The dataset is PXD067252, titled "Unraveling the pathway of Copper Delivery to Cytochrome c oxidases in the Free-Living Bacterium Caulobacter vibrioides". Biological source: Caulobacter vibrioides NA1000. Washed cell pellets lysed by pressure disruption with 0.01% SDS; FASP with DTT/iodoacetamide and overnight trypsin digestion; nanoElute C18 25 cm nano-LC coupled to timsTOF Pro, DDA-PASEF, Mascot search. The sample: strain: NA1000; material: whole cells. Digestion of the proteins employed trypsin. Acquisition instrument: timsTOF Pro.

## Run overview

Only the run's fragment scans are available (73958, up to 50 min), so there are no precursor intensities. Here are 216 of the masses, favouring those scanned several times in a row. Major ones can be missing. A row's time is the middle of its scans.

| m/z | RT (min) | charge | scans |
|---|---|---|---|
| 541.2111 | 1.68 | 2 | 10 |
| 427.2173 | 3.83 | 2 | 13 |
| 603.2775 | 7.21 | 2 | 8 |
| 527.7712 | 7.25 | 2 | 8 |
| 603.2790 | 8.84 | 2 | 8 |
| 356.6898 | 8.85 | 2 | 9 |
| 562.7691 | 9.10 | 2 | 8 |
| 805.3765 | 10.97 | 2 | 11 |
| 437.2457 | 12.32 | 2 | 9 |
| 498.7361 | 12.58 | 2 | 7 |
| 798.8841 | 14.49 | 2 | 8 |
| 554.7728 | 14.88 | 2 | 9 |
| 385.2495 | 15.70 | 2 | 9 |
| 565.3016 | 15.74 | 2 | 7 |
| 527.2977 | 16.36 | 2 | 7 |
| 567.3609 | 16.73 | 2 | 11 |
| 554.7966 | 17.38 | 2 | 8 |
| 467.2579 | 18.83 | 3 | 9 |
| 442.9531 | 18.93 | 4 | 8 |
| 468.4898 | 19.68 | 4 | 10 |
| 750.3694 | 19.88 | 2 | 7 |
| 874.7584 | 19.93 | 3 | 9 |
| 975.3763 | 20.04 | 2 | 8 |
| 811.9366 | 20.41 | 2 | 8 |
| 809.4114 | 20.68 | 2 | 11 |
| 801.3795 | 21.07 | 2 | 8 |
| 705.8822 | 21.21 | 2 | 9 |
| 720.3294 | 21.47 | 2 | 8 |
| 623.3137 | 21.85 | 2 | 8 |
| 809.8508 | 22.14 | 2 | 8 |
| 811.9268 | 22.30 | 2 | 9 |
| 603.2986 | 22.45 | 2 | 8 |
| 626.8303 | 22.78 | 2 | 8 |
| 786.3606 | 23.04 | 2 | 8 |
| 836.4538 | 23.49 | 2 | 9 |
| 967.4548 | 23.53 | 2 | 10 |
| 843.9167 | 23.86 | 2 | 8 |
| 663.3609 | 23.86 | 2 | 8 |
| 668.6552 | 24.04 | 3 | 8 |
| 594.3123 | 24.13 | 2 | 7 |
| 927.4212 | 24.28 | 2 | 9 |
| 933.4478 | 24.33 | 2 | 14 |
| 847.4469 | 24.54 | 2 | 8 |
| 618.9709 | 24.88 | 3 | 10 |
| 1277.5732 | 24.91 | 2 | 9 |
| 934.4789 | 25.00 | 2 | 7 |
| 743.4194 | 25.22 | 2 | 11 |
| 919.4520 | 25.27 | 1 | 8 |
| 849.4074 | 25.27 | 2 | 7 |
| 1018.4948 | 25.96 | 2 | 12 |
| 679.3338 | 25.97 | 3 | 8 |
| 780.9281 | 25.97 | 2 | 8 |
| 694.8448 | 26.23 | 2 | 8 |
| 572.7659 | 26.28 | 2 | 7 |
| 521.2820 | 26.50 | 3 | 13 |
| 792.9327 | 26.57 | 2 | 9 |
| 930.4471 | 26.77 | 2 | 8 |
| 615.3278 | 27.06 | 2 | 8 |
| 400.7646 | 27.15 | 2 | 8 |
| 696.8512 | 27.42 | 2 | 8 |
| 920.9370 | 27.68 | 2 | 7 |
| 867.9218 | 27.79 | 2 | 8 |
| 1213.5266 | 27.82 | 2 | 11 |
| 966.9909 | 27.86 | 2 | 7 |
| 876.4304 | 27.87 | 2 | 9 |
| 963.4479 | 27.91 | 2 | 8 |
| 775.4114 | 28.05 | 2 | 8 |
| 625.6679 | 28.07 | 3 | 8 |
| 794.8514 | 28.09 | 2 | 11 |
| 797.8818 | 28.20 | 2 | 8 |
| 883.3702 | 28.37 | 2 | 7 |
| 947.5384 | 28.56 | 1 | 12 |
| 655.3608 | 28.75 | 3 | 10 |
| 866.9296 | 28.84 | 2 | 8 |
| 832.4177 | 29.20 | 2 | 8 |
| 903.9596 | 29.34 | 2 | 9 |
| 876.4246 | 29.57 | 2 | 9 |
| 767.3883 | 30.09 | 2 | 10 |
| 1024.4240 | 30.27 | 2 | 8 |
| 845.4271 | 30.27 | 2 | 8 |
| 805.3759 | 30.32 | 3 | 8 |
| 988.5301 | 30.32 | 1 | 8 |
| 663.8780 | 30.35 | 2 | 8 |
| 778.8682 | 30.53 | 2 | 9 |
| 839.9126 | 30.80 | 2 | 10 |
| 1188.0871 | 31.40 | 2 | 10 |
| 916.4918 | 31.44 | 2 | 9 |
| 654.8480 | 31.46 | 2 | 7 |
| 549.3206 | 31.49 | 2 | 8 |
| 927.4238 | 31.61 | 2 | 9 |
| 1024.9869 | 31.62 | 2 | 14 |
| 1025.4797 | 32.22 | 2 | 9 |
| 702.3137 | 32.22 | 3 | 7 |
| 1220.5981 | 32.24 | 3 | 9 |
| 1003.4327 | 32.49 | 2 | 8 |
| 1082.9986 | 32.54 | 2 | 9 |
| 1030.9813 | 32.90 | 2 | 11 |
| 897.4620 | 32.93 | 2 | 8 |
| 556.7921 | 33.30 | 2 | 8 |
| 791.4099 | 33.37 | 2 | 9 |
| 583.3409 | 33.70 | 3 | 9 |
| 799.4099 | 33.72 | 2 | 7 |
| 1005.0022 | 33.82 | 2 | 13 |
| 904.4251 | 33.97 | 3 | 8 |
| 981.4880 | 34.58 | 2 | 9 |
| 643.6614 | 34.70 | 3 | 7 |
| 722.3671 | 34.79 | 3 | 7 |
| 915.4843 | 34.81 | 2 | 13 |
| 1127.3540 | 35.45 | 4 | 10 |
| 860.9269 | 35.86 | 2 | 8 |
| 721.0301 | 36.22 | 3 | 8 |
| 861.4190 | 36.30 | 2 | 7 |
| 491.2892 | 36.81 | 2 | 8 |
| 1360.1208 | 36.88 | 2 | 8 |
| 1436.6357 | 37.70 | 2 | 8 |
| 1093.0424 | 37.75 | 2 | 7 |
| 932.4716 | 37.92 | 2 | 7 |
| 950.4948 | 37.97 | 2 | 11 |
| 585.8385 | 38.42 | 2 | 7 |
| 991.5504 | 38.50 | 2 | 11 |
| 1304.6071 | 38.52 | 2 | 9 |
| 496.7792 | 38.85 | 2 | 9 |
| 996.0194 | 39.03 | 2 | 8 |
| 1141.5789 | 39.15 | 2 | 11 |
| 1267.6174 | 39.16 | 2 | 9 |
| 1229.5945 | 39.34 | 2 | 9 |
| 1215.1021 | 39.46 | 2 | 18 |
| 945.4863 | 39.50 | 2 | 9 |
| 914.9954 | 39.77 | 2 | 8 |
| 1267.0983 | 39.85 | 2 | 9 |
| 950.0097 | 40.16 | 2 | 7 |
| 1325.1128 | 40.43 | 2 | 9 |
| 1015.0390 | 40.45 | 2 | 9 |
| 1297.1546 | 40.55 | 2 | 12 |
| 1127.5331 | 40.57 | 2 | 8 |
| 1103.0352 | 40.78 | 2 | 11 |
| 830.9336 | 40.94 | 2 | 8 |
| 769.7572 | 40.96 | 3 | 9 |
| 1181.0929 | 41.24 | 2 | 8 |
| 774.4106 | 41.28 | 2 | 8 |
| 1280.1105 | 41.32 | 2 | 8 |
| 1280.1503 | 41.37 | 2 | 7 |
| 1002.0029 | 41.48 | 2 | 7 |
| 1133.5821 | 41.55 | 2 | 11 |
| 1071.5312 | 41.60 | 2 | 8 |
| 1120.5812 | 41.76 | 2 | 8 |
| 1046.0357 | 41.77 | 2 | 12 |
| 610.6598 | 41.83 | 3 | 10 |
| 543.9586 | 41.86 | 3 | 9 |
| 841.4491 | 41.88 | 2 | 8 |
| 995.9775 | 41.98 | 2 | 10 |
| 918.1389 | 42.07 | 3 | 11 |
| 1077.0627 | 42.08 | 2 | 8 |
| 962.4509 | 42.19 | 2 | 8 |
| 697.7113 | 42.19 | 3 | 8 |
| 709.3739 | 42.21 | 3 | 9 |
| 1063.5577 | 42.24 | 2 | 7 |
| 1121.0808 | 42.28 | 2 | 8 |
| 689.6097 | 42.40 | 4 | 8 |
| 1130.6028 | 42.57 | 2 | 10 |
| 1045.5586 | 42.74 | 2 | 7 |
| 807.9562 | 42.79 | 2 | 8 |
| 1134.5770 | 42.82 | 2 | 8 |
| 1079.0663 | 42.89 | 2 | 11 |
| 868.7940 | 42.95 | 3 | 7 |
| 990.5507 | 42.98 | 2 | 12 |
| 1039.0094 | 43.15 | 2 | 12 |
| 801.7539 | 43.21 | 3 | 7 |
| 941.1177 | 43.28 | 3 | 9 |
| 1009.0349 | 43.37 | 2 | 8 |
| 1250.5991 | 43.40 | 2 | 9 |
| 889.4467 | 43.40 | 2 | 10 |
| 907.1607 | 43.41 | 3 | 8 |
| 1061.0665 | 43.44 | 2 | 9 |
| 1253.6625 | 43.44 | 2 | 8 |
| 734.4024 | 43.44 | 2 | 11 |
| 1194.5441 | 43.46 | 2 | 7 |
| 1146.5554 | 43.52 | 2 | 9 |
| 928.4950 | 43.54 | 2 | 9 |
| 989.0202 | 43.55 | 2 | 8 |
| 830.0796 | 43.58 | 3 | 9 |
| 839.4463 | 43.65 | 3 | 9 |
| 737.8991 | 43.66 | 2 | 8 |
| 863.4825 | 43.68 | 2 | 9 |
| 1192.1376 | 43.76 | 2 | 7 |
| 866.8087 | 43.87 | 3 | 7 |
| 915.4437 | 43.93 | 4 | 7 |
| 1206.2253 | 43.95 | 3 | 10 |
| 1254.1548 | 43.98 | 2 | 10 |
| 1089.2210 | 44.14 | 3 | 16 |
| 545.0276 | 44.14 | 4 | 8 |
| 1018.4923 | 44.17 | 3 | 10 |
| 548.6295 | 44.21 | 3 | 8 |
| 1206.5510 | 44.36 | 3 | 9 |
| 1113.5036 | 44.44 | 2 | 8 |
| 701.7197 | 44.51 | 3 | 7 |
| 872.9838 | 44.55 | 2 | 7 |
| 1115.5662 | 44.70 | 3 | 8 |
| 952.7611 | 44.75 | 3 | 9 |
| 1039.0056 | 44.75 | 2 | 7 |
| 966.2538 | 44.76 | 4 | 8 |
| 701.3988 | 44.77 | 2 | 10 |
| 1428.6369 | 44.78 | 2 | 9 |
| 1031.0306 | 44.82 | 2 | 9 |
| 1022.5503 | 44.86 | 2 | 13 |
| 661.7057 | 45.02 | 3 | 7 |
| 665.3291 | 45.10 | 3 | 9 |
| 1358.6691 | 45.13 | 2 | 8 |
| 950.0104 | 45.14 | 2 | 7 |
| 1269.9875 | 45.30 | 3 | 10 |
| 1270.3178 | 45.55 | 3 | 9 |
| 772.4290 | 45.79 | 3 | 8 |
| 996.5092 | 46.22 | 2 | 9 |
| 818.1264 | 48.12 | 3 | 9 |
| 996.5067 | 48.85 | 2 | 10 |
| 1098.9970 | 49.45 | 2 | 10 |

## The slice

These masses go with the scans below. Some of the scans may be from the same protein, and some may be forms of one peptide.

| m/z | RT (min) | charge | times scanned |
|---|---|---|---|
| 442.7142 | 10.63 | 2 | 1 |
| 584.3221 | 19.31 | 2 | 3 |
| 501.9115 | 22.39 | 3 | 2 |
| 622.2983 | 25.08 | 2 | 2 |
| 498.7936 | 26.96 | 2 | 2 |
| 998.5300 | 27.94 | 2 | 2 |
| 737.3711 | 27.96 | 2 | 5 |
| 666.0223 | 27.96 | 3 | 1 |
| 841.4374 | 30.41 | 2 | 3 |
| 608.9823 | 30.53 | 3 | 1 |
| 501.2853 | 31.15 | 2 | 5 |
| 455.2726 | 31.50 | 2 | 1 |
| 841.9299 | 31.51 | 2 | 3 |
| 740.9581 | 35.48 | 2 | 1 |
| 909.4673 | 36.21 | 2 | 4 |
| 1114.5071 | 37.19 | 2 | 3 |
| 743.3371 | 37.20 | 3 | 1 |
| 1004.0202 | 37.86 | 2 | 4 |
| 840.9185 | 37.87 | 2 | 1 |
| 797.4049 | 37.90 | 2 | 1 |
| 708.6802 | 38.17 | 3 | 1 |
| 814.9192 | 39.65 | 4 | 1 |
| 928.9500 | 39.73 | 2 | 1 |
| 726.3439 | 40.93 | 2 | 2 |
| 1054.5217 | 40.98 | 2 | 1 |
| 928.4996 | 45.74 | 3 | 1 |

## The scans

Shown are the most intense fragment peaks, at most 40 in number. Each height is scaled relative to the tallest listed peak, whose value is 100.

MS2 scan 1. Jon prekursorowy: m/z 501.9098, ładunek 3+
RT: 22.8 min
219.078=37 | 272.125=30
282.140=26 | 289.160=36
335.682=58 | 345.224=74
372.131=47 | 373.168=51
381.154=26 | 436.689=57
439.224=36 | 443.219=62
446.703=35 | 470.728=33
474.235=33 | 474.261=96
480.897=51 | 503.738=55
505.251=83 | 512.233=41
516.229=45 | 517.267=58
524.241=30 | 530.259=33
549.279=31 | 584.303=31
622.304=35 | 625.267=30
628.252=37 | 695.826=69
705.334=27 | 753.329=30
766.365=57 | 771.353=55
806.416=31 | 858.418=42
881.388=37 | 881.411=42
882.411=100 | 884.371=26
Possible peptides:
1) LM(ox)AYKDEYEVAR - 0.99
Matched peaks: 345.224 = y(3), 474.261 = y(4), 766.365 = y(6), 881.411 = y(7), 505.251 = y(8)++, 622.304 = y(10)++, 695.826 = y(11)++

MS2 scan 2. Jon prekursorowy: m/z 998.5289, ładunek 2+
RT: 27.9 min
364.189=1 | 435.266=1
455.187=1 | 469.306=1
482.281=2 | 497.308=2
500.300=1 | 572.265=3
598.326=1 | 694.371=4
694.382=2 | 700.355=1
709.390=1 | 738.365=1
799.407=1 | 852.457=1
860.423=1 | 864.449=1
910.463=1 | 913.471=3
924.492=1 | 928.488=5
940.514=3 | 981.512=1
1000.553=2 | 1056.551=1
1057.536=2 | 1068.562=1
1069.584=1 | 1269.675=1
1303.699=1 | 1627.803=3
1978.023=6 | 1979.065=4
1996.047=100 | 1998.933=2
Possible peptides:
1) AVVVQTENVGAPHPYTVSK - 0.90
Matched peaks: 694.382 = y(6), 928.488 = y(8), 1056.551 = y(10), 1269.675 = y(12), 1627.803 = y(15), 913.471 = y(17)++, 497.308 = b(5), 940.514 = b(9), 1068.562 = b(11), 910.463 = y(8)-H2O, 981.512 = y(9)-H2O, 709.390 = b(7)-H2O, 1996.047 = prec

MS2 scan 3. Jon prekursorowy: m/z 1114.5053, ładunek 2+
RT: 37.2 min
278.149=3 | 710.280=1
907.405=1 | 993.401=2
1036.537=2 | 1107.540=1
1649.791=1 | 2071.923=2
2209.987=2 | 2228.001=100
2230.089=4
Possible peptides:
1) GVC(cam)FDTGGISIKPADGMEDMK - 0.90
Matched peaks: 278.149 = y(2), 710.280 = y(6), 993.401 = y(9), 1649.791 = y(16), 2071.923 = y(19), 907.405 = b(9), 2228.001 = prec

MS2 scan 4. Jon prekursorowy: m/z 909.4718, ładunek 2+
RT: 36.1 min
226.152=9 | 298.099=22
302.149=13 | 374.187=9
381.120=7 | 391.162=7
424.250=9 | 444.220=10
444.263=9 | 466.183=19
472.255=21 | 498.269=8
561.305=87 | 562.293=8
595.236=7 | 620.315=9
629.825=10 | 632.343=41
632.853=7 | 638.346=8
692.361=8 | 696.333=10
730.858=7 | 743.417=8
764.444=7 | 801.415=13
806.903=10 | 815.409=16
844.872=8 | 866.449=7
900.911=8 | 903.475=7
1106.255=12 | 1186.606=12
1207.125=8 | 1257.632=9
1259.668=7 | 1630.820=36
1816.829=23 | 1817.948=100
Possible peptides:
1) HC(cam)PAPKPEAVVAPFGAVA - 0.90
Matched peaks: 561.305 = y(6), 632.343 = y(7), 298.099 = b(2), 466.183 = b(4), 1186.606 = b(11), 1257.632 = b(12), 815.409 = b(16)++, 620.315 = b(12)-H2O++, 806.903 = b(16)-NH3++, 1817.948 = prec, 302.149 = int. PFG, 472.255 = int. PFGAV

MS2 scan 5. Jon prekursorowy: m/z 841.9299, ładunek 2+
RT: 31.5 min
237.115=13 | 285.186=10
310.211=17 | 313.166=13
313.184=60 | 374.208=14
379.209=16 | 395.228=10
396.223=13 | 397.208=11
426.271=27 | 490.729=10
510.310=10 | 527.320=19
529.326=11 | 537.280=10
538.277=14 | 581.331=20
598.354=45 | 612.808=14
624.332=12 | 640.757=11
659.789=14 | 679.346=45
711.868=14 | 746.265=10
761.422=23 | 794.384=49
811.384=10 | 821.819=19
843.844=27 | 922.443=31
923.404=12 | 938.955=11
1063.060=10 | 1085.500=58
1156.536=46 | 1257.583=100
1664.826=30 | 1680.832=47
Possible peptides:
1) IAQLTAYQN(deam)AAYAQR - 0.99
Matched peaks: 374.208 = y(3), 537.280 = y(4), 679.346 = y(6), 794.384 = y(7), 922.443 = y(8), 1085.500 = y(9), 1156.536 = y(10), 1257.583 = y(11), 313.184 = b(3), 426.271 = b(4), 527.320 = b(5), 598.354 = b(6), 761.422 = b(7), 581.331 = b(6)-NH3

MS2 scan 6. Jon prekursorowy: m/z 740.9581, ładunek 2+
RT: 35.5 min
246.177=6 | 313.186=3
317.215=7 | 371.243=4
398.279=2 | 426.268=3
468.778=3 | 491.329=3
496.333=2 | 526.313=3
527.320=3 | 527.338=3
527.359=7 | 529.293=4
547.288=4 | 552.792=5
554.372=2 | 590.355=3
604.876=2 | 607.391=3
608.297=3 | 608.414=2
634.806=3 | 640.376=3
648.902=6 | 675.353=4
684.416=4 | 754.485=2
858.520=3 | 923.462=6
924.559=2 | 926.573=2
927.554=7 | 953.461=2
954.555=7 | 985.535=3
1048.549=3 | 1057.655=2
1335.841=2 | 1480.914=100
Possible peptides:
1) LAAGLKAESLPLAVK - 0.99
Matched peaks: 246.177 = y(2), 317.215 = y(3), 527.359 = y(5), 927.554 = y(9), 648.902 = y(13)++, 684.416 = y(14)++, 313.186 = b(4), 426.268 = b(5), 554.372 = b(6), 954.555 = b(10), 526.313 = b(11)++, 604.876 = y(12)-NH3++, 640.376 = y(13)-NH3++, 607.391 = b(7)-H2O, 468.778 = b(10)-H2O++, 398.279 = a(5), 926.573 = a(10), 1480.914 = prec

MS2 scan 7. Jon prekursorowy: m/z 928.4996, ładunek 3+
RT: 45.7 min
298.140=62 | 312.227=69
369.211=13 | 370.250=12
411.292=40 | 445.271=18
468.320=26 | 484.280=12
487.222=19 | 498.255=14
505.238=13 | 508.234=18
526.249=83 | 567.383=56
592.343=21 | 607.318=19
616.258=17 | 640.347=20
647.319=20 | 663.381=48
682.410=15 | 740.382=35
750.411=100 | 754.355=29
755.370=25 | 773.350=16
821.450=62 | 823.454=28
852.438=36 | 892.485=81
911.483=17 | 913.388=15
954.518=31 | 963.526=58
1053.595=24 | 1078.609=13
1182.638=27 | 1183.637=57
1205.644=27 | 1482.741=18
Possible peptides:
1) VVLVGVDGSGAVEPEAVELAAASAFQAVK - 0.99
Matched peaks: 445.271 = y(4), 592.343 = y(5), 663.381 = y(6), 750.411 = y(7), 821.450 = y(8), 892.485 = y(9), 963.526 = y(10), 1205.644 = y(12), 312.227 = b(3), 411.292 = b(4), 468.320 = b(5), 567.383 = b(6), 682.410 = b(7), 954.518 = b(11), 1053.595 = b(12), 1182.638 = b(13), 298.140 = int. PEA, 526.249 = int. PEAVE

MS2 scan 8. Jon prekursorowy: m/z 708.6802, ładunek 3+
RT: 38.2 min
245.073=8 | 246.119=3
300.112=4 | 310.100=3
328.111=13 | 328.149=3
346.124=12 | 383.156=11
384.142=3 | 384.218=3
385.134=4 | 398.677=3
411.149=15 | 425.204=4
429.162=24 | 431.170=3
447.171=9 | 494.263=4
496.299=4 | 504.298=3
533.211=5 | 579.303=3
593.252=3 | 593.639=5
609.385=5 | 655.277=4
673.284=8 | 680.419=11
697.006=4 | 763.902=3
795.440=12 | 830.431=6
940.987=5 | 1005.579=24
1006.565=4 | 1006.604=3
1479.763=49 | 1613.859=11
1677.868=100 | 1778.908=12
Possible peptides:
1) EDTTPTPETM(ox)PLDALIAHR - 0.99
Matched peaks: 496.299 = y(4), 609.385 = y(5), 680.419 = y(6), 795.440 = y(7), 1005.579 = y(9), 1479.763 = y(13), 1677.868 = y(15), 1778.908 = y(16), 593.639 = y(16)+++, 245.073 = b(2), 346.124 = b(3), 447.171 = b(4), 1613.859 = y(15)-CH4SO, 830.431 = y(15)-H2O++, 328.111 = b(3)-H2O, 429.162 = b(4)-H2O, 328.149 = int. TPE, 425.204 = int. PTPE, 673.284 = int. PTPETM(ox)

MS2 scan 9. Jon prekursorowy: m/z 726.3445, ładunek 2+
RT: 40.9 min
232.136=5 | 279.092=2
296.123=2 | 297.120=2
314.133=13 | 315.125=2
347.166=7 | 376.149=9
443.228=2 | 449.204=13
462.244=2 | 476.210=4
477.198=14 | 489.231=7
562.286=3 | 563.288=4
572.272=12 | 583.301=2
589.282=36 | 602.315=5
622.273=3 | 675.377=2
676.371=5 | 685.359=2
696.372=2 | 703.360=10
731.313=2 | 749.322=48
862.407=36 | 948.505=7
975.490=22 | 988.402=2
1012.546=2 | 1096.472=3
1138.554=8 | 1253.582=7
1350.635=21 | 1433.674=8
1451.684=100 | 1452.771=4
Possible peptides: not identified

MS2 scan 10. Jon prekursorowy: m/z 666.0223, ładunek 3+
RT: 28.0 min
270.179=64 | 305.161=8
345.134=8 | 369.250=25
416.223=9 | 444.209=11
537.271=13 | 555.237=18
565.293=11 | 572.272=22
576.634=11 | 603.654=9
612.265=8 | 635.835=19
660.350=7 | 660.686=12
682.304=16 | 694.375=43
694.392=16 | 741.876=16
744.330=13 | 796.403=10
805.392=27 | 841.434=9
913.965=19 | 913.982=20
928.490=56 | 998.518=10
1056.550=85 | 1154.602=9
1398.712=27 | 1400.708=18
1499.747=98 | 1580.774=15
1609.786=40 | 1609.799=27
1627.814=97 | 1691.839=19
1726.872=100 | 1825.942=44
The same neutral mass as scan 2, at another charge and at about the same time. Recurring here: that scan's y(6), y(8), y(10) and y(15).
Possible peptides:
1) AVVVQTENVGAPHPYTVSK - 0.99
Matched peaks: 694.375 = y(6), 416.223 = y(7)++, 928.490 = y(8), 1056.550 = y(10), 1398.712 = y(13), 1499.747 = y(14), 1627.814 = y(15), 1726.872 = y(16), 1825.942 = y(17), 270.179 = b(3), 369.250 = b(4), 841.434 = b(8), 741.876 = y(14)-NH3++, 1609.799 = y(15)-H2O, 805.392 = y(15)-H2O++, 660.350 = prec-NH3+++, 444.209 = int. TENV, 660.686 = prec-NH3+++ M+1

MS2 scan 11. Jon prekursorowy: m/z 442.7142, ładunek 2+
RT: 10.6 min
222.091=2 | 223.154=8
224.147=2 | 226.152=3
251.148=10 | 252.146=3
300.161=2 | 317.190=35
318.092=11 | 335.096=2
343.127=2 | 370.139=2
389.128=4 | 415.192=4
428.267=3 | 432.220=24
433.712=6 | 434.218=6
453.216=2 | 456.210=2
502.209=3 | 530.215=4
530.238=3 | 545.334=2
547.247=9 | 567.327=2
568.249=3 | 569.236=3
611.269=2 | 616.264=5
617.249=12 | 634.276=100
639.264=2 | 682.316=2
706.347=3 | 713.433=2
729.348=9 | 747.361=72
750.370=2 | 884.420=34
Possible peptides:
1) HLSDDAAR - 0.99
Matched peaks: 317.190 = y(3), 432.220 = y(4), 547.247 = y(5), 634.276 = y(6), 747.361 = y(7), 251.148 = b(2), 453.216 = b(4), 639.264 = b(6), 300.161 = y(3)-NH3, 415.192 = y(4)-NH3, 530.215 = y(5)-NH3, 616.264 = y(6)-H2O, 617.249 = y(6)-NH3, 729.348 = y(7)-H2O, 223.154 = a(2), 433.712 = prec-H2O++, 884.420 = prec, 318.092 = int. SDD, 389.128 = int. SDDA, 434.218 = prec-H2O++ M+1

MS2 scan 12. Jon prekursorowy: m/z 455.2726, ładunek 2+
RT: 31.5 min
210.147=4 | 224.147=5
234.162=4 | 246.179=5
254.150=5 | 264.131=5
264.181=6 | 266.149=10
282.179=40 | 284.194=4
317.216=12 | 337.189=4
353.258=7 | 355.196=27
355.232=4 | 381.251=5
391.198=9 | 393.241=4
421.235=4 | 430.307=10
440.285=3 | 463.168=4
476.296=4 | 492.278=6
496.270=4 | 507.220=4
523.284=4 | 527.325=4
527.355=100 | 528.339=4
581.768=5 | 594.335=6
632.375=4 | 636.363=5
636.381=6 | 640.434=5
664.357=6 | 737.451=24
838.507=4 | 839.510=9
Relative to scan 6, the neutral mass is about 571.37 Da lighter. The peaks in common include that scan's y(2), y(3) and y(5).
Possible peptides:
1) AES(-h2o)LPLAVK - 0.75
2) AE(-h2o)SLPLAVK - 0.10
Matched peaks, assuming the first: 246.179 = y(2), 317.216 = y(3), 430.307 = y(4), 527.355 = y(5), 264.181 = y(5)++, 640.434 = y(6), 355.232 = y(7)++, 838.507 = y(8), 664.357 = b(7), 282.179 = int. PLA, 284.194 = int. LAV, 381.251 = int. PLAV

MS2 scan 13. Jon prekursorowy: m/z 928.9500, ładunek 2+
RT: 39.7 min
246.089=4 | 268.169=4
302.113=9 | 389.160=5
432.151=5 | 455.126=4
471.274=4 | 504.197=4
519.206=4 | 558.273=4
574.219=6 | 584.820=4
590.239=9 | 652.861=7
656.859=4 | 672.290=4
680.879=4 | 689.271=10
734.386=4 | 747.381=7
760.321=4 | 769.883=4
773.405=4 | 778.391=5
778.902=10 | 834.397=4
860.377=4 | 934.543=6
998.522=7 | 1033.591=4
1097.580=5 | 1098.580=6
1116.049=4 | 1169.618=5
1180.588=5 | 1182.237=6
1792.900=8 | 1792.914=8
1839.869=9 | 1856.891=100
Possible peptides:
1) WDMGGAAAVAGVM(ox)HALAGR - 0.60
Matched peaks: 998.522 = y(10), 1097.580 = y(11), 584.820 = y(12)++, 778.391 = y(17)++, 302.113 = b(2), 689.271 = b(7), 760.321 = b(8), 1033.591 = y(11)-CH4SO, 769.883 = y(17)-NH3++, 1856.891 = prec, 1098.580 = y(11) M+1

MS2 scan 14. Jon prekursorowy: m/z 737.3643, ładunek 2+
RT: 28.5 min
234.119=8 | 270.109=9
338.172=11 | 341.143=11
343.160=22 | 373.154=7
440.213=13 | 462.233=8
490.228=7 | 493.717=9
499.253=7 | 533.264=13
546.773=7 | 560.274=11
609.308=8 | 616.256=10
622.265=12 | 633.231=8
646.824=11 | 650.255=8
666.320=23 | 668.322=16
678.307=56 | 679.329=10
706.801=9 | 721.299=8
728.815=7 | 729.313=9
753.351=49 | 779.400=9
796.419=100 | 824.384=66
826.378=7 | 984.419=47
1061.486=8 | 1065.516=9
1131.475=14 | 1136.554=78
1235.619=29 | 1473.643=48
Possible peptides:
1) KPSADPTVPDGAVGY - 0.90
Matched peaks: 338.172 = y(3), 678.307 = y(7), 499.253 = b(5), 796.419 = b(8), 1065.516 = b(11), 533.264 = b(11)++, 1136.554 = b(12), 1235.619 = b(13), 646.824 = b(14)++, 679.329 = b(7)-H2O, 779.400 = b(8)-NH3, 560.274 = b(12)-NH3++, 609.308 = b(13)-H2O++, 270.109 = int. PDG, 341.143 = int. PDGA, 343.160 = int. DGAV, 440.213 = int. PDGAV

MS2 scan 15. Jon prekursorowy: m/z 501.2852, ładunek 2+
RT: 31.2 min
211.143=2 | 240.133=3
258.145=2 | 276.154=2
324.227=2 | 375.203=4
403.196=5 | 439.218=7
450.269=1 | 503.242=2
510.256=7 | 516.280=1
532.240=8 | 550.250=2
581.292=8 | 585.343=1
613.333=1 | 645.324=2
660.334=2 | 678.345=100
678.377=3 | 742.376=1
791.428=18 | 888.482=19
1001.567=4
Possible peptides:
1) LPLPAAYEK - 0.99
Matched peaks: 276.154 = y(2), 439.218 = y(3), 510.256 = y(4), 581.292 = y(5), 678.345 = y(6), 791.428 = y(7), 888.482 = y(8), 211.143 = b(2), 324.227 = b(3), 258.145 = y(2)-H2O, 660.334 = y(6)-H2O, 1001.567 = prec, 240.133 = int. PAA, 403.196 = int. PAAY, 450.269 = int. PLPAA, 532.240 = int. PAAYE, 613.333 = int. PLPAAY

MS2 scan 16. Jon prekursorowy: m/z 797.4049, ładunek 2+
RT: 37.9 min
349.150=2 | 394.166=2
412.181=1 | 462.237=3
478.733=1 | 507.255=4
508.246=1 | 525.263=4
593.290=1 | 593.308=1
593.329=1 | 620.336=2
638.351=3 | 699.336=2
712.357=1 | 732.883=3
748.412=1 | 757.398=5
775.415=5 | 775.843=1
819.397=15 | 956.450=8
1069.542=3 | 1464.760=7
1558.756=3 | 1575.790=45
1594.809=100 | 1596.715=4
Possible peptides:
1) EPANILHPEEFAAR - 0.90
Matched peaks: 593.308 = y(5), 819.397 = y(7), 956.450 = y(8), 478.733 = y(8)++, 1069.542 = y(9), 1464.760 = y(13), 732.883 = y(13)++, 412.181 = b(4), 525.263 = b(5), 638.351 = b(6), 775.415 = b(7), 507.255 = b(5)-H2O, 508.246 = b(5)-NH3, 620.336 = b(6)-H2O, 757.398 = b(7)-H2O

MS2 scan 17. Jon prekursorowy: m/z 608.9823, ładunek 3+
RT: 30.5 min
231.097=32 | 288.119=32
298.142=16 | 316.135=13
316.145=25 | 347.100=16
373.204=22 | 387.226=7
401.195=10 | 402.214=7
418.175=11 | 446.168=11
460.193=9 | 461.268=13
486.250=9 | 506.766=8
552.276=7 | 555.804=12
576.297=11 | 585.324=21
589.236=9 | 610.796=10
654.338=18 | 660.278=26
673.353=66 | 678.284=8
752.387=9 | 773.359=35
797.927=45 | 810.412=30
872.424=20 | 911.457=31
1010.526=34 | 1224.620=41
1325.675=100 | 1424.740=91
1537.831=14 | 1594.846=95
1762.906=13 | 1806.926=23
Possible peptides:
1) TEGIVTDVVTHPDGSVAK - 0.99
Matched peaks: 461.268 = y(5), 576.297 = y(6), 673.353 = y(7), 810.412 = y(8), 911.457 = y(9), 1010.526 = y(10), 1224.620 = y(12), 1325.675 = y(13), 1424.740 = y(14), 1537.831 = y(15), 1594.846 = y(16), 797.927 = y(16)++, 231.097 = b(2), 288.119 = b(3), 387.226 = y(4)-NH3, 654.338 = y(13)-H2O++

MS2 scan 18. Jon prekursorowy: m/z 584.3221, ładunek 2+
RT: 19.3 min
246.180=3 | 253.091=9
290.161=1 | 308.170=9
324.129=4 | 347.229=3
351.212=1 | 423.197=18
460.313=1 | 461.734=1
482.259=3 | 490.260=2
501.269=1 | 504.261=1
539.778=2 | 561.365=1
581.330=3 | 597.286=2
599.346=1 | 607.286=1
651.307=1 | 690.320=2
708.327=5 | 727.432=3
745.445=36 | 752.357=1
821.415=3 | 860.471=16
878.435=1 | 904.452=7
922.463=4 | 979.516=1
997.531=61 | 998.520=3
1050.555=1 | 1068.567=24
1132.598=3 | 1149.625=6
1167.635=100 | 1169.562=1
Possible peptides:
1) VAHDPSTLTVK - 0.99
Matched peaks: 246.180 = y(2), 347.229 = y(3), 460.313 = y(4), 561.365 = y(5), 745.445 = y(7), 860.471 = y(8), 997.531 = y(9), 1068.567 = y(10), 308.170 = b(3), 423.197 = b(4), 607.286 = b(6), 708.327 = b(7), 821.415 = b(8), 922.463 = b(9), 461.734 = b(9)++, 727.432 = y(7)-H2O, 979.516 = y(9)-H2O, 490.260 = y(9)-H2O++, 1050.555 = y(10)-H2O, 290.161 = b(3)-H2O, 690.320 = b(7)-H2O, 904.452 = b(9)-H2O, 1167.635 = prec, 253.091 = int. HD, 324.129 = int. AHD

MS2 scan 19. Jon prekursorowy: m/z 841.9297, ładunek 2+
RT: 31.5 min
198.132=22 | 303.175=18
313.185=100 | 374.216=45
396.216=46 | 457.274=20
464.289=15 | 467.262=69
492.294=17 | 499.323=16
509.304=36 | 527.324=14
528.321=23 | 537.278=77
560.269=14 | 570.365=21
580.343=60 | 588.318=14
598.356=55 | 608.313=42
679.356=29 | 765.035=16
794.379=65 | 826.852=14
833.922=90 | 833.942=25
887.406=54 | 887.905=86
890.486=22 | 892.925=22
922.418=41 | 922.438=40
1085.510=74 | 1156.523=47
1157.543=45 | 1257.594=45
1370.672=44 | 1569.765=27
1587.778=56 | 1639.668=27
Same precursor as scan 5 and at about the same time. Recurring here: that scan's y(3), y(4), y(6), y(7), y(8), y(9), y(10) and y(11).
Possible peptides:
1) IAQLTAYQN(deam)AAYAQR - 0.98
Matched peaks: 303.175 = y(2), 374.216 = y(3), 537.278 = y(4), 608.313 = y(5), 679.356 = y(6), 794.379 = y(7), 922.438 = y(8), 1085.510 = y(9), 1156.523 = y(10), 1257.594 = y(11), 1370.672 = y(12), 1569.765 = y(14), 313.185 = b(3), 527.324 = b(5), 598.356 = b(6), 509.304 = b(5)-H2O, 580.343 = b(6)-H2O, 499.323 = a(5), 570.365 = a(6)

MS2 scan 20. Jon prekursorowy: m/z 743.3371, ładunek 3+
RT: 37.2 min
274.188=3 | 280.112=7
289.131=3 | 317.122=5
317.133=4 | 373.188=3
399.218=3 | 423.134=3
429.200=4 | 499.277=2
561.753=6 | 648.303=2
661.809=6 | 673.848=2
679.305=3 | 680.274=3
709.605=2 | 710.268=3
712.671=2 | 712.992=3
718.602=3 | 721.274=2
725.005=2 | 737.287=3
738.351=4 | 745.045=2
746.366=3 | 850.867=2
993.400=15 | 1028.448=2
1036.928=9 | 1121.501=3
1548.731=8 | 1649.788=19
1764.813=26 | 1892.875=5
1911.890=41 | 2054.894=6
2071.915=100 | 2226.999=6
The same neutral mass as scan 3, at another charge and at about the same time. Shared peaks include scan 3's y(9), y(16) and y(19).
Possible peptides:
1) GVC(cam)FDTGGISIKPADGMEDMK - 0.90
Matched peaks: 993.400 = y(9), 1121.501 = y(10), 746.366 = y(14)++, 1548.731 = y(15), 1649.788 = y(16), 1764.813 = y(17), 1911.890 = y(18), 2071.915 = y(19), 317.133 = b(3), 680.274 = b(6), 737.287 = b(7), 2054.894 = y(19)-NH3, 289.131 = a(3), 423.134 = int. C(cam)FD

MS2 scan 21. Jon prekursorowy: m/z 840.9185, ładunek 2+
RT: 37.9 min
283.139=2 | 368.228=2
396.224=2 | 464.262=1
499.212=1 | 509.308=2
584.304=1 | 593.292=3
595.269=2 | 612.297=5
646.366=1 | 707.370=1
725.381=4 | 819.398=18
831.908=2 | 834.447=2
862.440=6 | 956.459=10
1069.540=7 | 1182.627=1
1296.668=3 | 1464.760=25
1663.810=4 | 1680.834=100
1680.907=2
Relative to scan 16, this peptide measures about 87.03 Da heavier. Recurring here: scan 16's y(7), y(8), y(9) and y(13). Shifted by that mass: scan 16's b(4) to 499.212 (b(5) here), b(5) to 612.297 (b(6) here), b(6) to 725.381 (b(7) here), b(7) to 862.440 (b(8) here).
Possible peptides:
1) SEPANILHPEEFAAR - 0.99
Matched peaks: 464.262 = y(4), 819.398 = y(7), 956.459 = y(8), 1069.540 = y(9), 1182.627 = y(10), 1296.668 = y(11), 1464.760 = y(13), 499.212 = b(5), 612.297 = b(6), 725.381 = b(7), 862.440 = b(8), 595.269 = b(6)-NH3, 707.370 = b(7)-H2O, 584.304 = a(6), 834.447 = a(8), 831.908 = prec-H2O++, 1680.834 = prec, 283.139 = int. PAN, 396.224 = int. PANI, 509.308 = int. PANIL, 646.366 = int. PANILH

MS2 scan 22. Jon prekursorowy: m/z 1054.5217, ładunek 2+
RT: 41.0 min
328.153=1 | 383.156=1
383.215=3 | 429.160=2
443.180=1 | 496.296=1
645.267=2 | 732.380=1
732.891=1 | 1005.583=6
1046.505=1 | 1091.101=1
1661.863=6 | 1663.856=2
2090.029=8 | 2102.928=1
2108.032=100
Against scan 8, the neutral mass is about 15.99 Da lighter. Shared peaks include that scan's y(4) and y(9). Moved by the same mass: that scan's y(15) to 1661.863.
Possible peptides:
1) EDTTPTPETMPLDALIAHR - 0.90
Matched peaks: 383.215 = y(3), 496.296 = y(4), 1005.583 = y(9), 732.380 = y(13)++, 1661.863 = y(15), 645.267 = b(6), 429.160 = b(4)-H2O, 2108.032 = prec

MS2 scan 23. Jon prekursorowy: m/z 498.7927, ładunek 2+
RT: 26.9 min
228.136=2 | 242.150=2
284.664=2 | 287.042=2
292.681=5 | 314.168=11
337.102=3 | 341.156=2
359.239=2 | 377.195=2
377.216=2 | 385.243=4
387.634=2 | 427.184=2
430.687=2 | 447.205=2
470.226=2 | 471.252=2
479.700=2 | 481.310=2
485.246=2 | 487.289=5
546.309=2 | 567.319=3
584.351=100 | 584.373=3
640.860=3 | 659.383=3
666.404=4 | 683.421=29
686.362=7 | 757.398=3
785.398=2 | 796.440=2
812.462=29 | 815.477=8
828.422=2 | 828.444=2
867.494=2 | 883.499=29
Possible peptides:
1) IAEVPQAIR - 0.99
Matched peaks: 359.239 = y(3), 584.351 = y(5), 292.681 = y(5)++, 683.421 = y(6), 812.462 = y(7), 883.499 = y(8), 314.168 = b(3), 567.319 = y(5)-NH3

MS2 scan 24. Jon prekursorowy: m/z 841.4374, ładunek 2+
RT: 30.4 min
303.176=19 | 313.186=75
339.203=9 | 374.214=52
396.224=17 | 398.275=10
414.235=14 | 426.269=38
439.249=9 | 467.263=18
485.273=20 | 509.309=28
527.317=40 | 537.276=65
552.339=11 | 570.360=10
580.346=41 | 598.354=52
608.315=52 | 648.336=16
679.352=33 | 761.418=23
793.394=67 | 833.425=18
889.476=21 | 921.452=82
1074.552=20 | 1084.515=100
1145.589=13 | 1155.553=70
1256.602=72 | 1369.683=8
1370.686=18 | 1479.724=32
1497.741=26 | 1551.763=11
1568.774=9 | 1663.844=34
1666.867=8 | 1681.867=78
Against scan 19, the neutral mass is about 0.98 Da lighter. Recurring here: that scan's b(3), b(5), b(6), y(2), y(3), y(4), y(5) and y(6). Moved by the same mass: scan 19's y(7) to 793.394, y(8) to 921.452, y(9) to 1084.515, y(10) to 1155.553, y(11) to 1256.602.
Possible peptides:
1) IAQLTAYQNAAYAQR - 0.99
Matched peaks: 303.176 = y(2), 374.214 = y(3), 537.276 = y(4), 608.315 = y(5), 679.352 = y(6), 793.394 = y(7), 921.452 = y(8), 1084.515 = y(9), 1155.553 = y(10), 1256.602 = y(11), 1369.683 = y(12), 1497.741 = y(13), 1568.774 = y(14), 313.186 = b(3), 426.269 = b(4), 527.317 = b(5), 598.354 = b(6), 761.418 = b(7), 889.476 = b(8), 1074.552 = b(10), 1145.589 = b(11), 1479.724 = y(13)-H2O, 1551.763 = y(14)-NH3, 509.309 = b(5)-H2O, 580.346 = b(6)-H2O, 398.275 = a(4), 570.360 = a(6), 1681.867 = prec, 414.235 = int. AQLT

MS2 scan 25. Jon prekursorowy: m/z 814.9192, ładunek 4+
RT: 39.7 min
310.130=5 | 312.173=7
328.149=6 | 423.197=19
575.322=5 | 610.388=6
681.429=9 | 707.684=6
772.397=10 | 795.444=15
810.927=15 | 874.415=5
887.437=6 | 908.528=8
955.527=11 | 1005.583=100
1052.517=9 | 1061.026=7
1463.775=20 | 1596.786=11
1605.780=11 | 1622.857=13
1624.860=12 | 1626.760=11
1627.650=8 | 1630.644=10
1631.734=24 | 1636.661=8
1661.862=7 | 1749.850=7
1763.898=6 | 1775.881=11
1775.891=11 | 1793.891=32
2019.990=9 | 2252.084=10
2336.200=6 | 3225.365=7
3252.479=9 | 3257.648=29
Relative to scan 22, this peptide measures about 1148.62 Da heavier. Shared peaks include scan 22's y(9) and y(15). Shifted by that mass: that scan's b(6) to 1793.891 (b(17) here).
Possible peptides:
1) VAHDPSTLTVKEDTTPTPETMPLDALIAHR - 0.90
Matched peaks: 312.173 = y(2), 795.444 = y(7), 908.528 = y(8), 1005.583 = y(9), 1463.775 = y(13), 1661.862 = y(15), 772.397 = y(28)++++, 423.197 = b(4), 575.322 = b(11)++, 1793.891 = b(17), 2019.990 = b(19), 1061.026 = b(20)++, 707.684 = b(20)+++, 2252.084 = b(21), 1775.881 = b(17)-H2O, 1052.517 = b(20)-NH3++, 328.149 = int. TPE

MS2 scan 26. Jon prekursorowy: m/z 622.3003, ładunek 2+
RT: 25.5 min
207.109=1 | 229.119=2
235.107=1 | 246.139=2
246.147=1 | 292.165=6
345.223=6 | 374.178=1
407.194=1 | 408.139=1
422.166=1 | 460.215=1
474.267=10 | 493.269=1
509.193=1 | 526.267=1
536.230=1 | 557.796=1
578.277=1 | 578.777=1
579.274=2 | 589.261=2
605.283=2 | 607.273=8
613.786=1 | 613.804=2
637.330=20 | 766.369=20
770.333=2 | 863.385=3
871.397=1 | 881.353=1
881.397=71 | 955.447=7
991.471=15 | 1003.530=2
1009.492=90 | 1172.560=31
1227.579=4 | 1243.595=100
Compared with scan 1, this peptide measures about 260.12 Da lighter. Recurring here: that scan's y(3), y(4), y(6) and y(7).
Possible peptides:
1) AYKDEYEVAR - 0.99
Matched peaks: 345.223 = y(3), 474.267 = y(4), 637.330 = y(5), 766.369 = y(6), 881.397 = y(7), 1009.492 = y(8), 1172.560 = y(9), 235.107 = b(2), 607.273 = b(5), 770.333 = b(6), 863.385 = y(7)-H2O, 991.471 = y(8)-H2O, 460.215 = b(4)-H2O, 589.261 = b(5)-H2O, 579.274 = a(5), 613.786 = prec-NH3++, 1243.595 = prec, 229.119 = int. EV, 292.165 = int. YK, 407.194 = int. YKD, 408.139 = int. DEY, 536.230 = int. YKDE

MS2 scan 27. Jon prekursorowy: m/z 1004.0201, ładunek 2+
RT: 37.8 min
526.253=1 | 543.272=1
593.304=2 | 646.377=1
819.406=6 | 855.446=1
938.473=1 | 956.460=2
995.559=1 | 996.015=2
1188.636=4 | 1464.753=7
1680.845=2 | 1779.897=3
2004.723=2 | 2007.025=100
Against scan 21, the neutral mass is about 326.20 Da heavier. Shared peaks include scan 21's y(7), y(8) and y(13). Moved by the same mass: scan 21's b(8) to 1188.636 (b(11) here).
Possible peptides:
1) NLVSEPANILHPEEFAAR - 0.90
Matched peaks: 593.304 = y(5), 819.406 = y(7), 956.460 = y(8), 1464.753 = y(13), 1680.845 = y(15), 1779.897 = y(16), 543.272 = b(5), 1188.636 = b(11), 938.473 = y(17)-NH3++, 526.253 = b(5)-NH3, 2007.025 = prec

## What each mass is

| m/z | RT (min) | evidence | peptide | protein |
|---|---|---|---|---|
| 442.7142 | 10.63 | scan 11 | HLSDDAAR | Tryptophan halogenase superfamily protein (A0A0H3C756) |
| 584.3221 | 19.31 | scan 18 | VAHDPSTLTVK | vor |
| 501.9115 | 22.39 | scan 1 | LM(ox)AYKDEYEVAR | vor |
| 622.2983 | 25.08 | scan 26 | AYKDEYEVAR | vor |
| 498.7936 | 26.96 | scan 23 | IAEVPQAIR | vor |
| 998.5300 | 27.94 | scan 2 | AVVVQTENVGAPHPYTVSK | Tryptophan halogenase superfamily protein (A0A0H3C756) |
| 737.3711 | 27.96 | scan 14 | KPSADPTVPDGAVGY | pepA |
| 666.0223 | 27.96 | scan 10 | AVVVQTENVGAPHPYTVSK | Tryptophan halogenase superfamily protein (A0A0H3C756) |
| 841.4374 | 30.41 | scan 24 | IAQLTAYQNAAYAQR | vor |
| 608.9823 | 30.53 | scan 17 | TEGIVTDVVTHPDGSVAK | Tryptophan halogenase superfamily protein (A0A0H3C756) |
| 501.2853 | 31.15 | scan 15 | LPLPAAYEK | pepA |
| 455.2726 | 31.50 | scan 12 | AES(-h2o)LPLAVK (site uncertain) | vor |
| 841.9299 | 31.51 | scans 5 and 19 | IAQLTAYQN(deam)AAYAQR | vor |
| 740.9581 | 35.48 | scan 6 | LAAGLKAESLPLAVK | vor |
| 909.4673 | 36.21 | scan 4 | HC(cam)PAPKPEAVVAPFGAVA | Tryptophan halogenase superfamily protein (A0A0H3C756) |
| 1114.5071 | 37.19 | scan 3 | GVC(cam)FDTGGISIKPADGMEDMK | pepA |
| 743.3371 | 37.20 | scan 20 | GVC(cam)FDTGGISIKPADGMEDMK | pepA |
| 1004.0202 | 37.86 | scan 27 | NLVSEPANILHPEEFAAR | pepA |
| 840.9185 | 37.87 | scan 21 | SEPANILHPEEFAAR | pepA |
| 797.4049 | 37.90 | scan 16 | EPANILHPEEFAAR | pepA |
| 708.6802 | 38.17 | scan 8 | EDTTPTPETM(ox)PLDALIAHR | vor |
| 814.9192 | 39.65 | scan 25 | VAHDPSTLTVKEDTTPTPETMPLDALIAHR | vor |
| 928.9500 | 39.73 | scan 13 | WDMGGAAAVAGVM(ox)HALAGR (uncertain) | pepA, if the peptide is right |
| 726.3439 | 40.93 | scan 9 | unknown | - |
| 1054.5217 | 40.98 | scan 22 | EDTTPTPETMPLDALIAHR | vor |
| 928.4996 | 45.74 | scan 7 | VVLVGVDGSGAVEPEAVELAAASAFQAVK | pepA |

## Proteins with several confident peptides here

- Scans 1, 5, 6, 8, 12, 18, 19, 22, 23, 24, 25 and 26: 9 peptides of 2-oxoacid ferredoxin oxidoreductase Vor (vor, A0A0H3CCR2). These scans cover residues 915-959, 994-1005 and 1097-1120 of its 1146 residues.
- Scans 2, 4, 10, 11 and 17: 4 peptides of Tryptophan halogenase superfamily protein (CCNA_01023, A0A0H3C756). These scans cover residues 186-203, 248-266, 292-299 and 499-516 of its 516 residues.
- Scans 3, 7, 14, 15, 16, 20, 21 and 27: 7 peptides of Probable cytosol aminopeptidase (pepA, Q9A7M9). These scans cover residues 73-101, 180-197, 259-279, 409-417 and 464-478 of its 493 residues. Scan 13 may belong here too.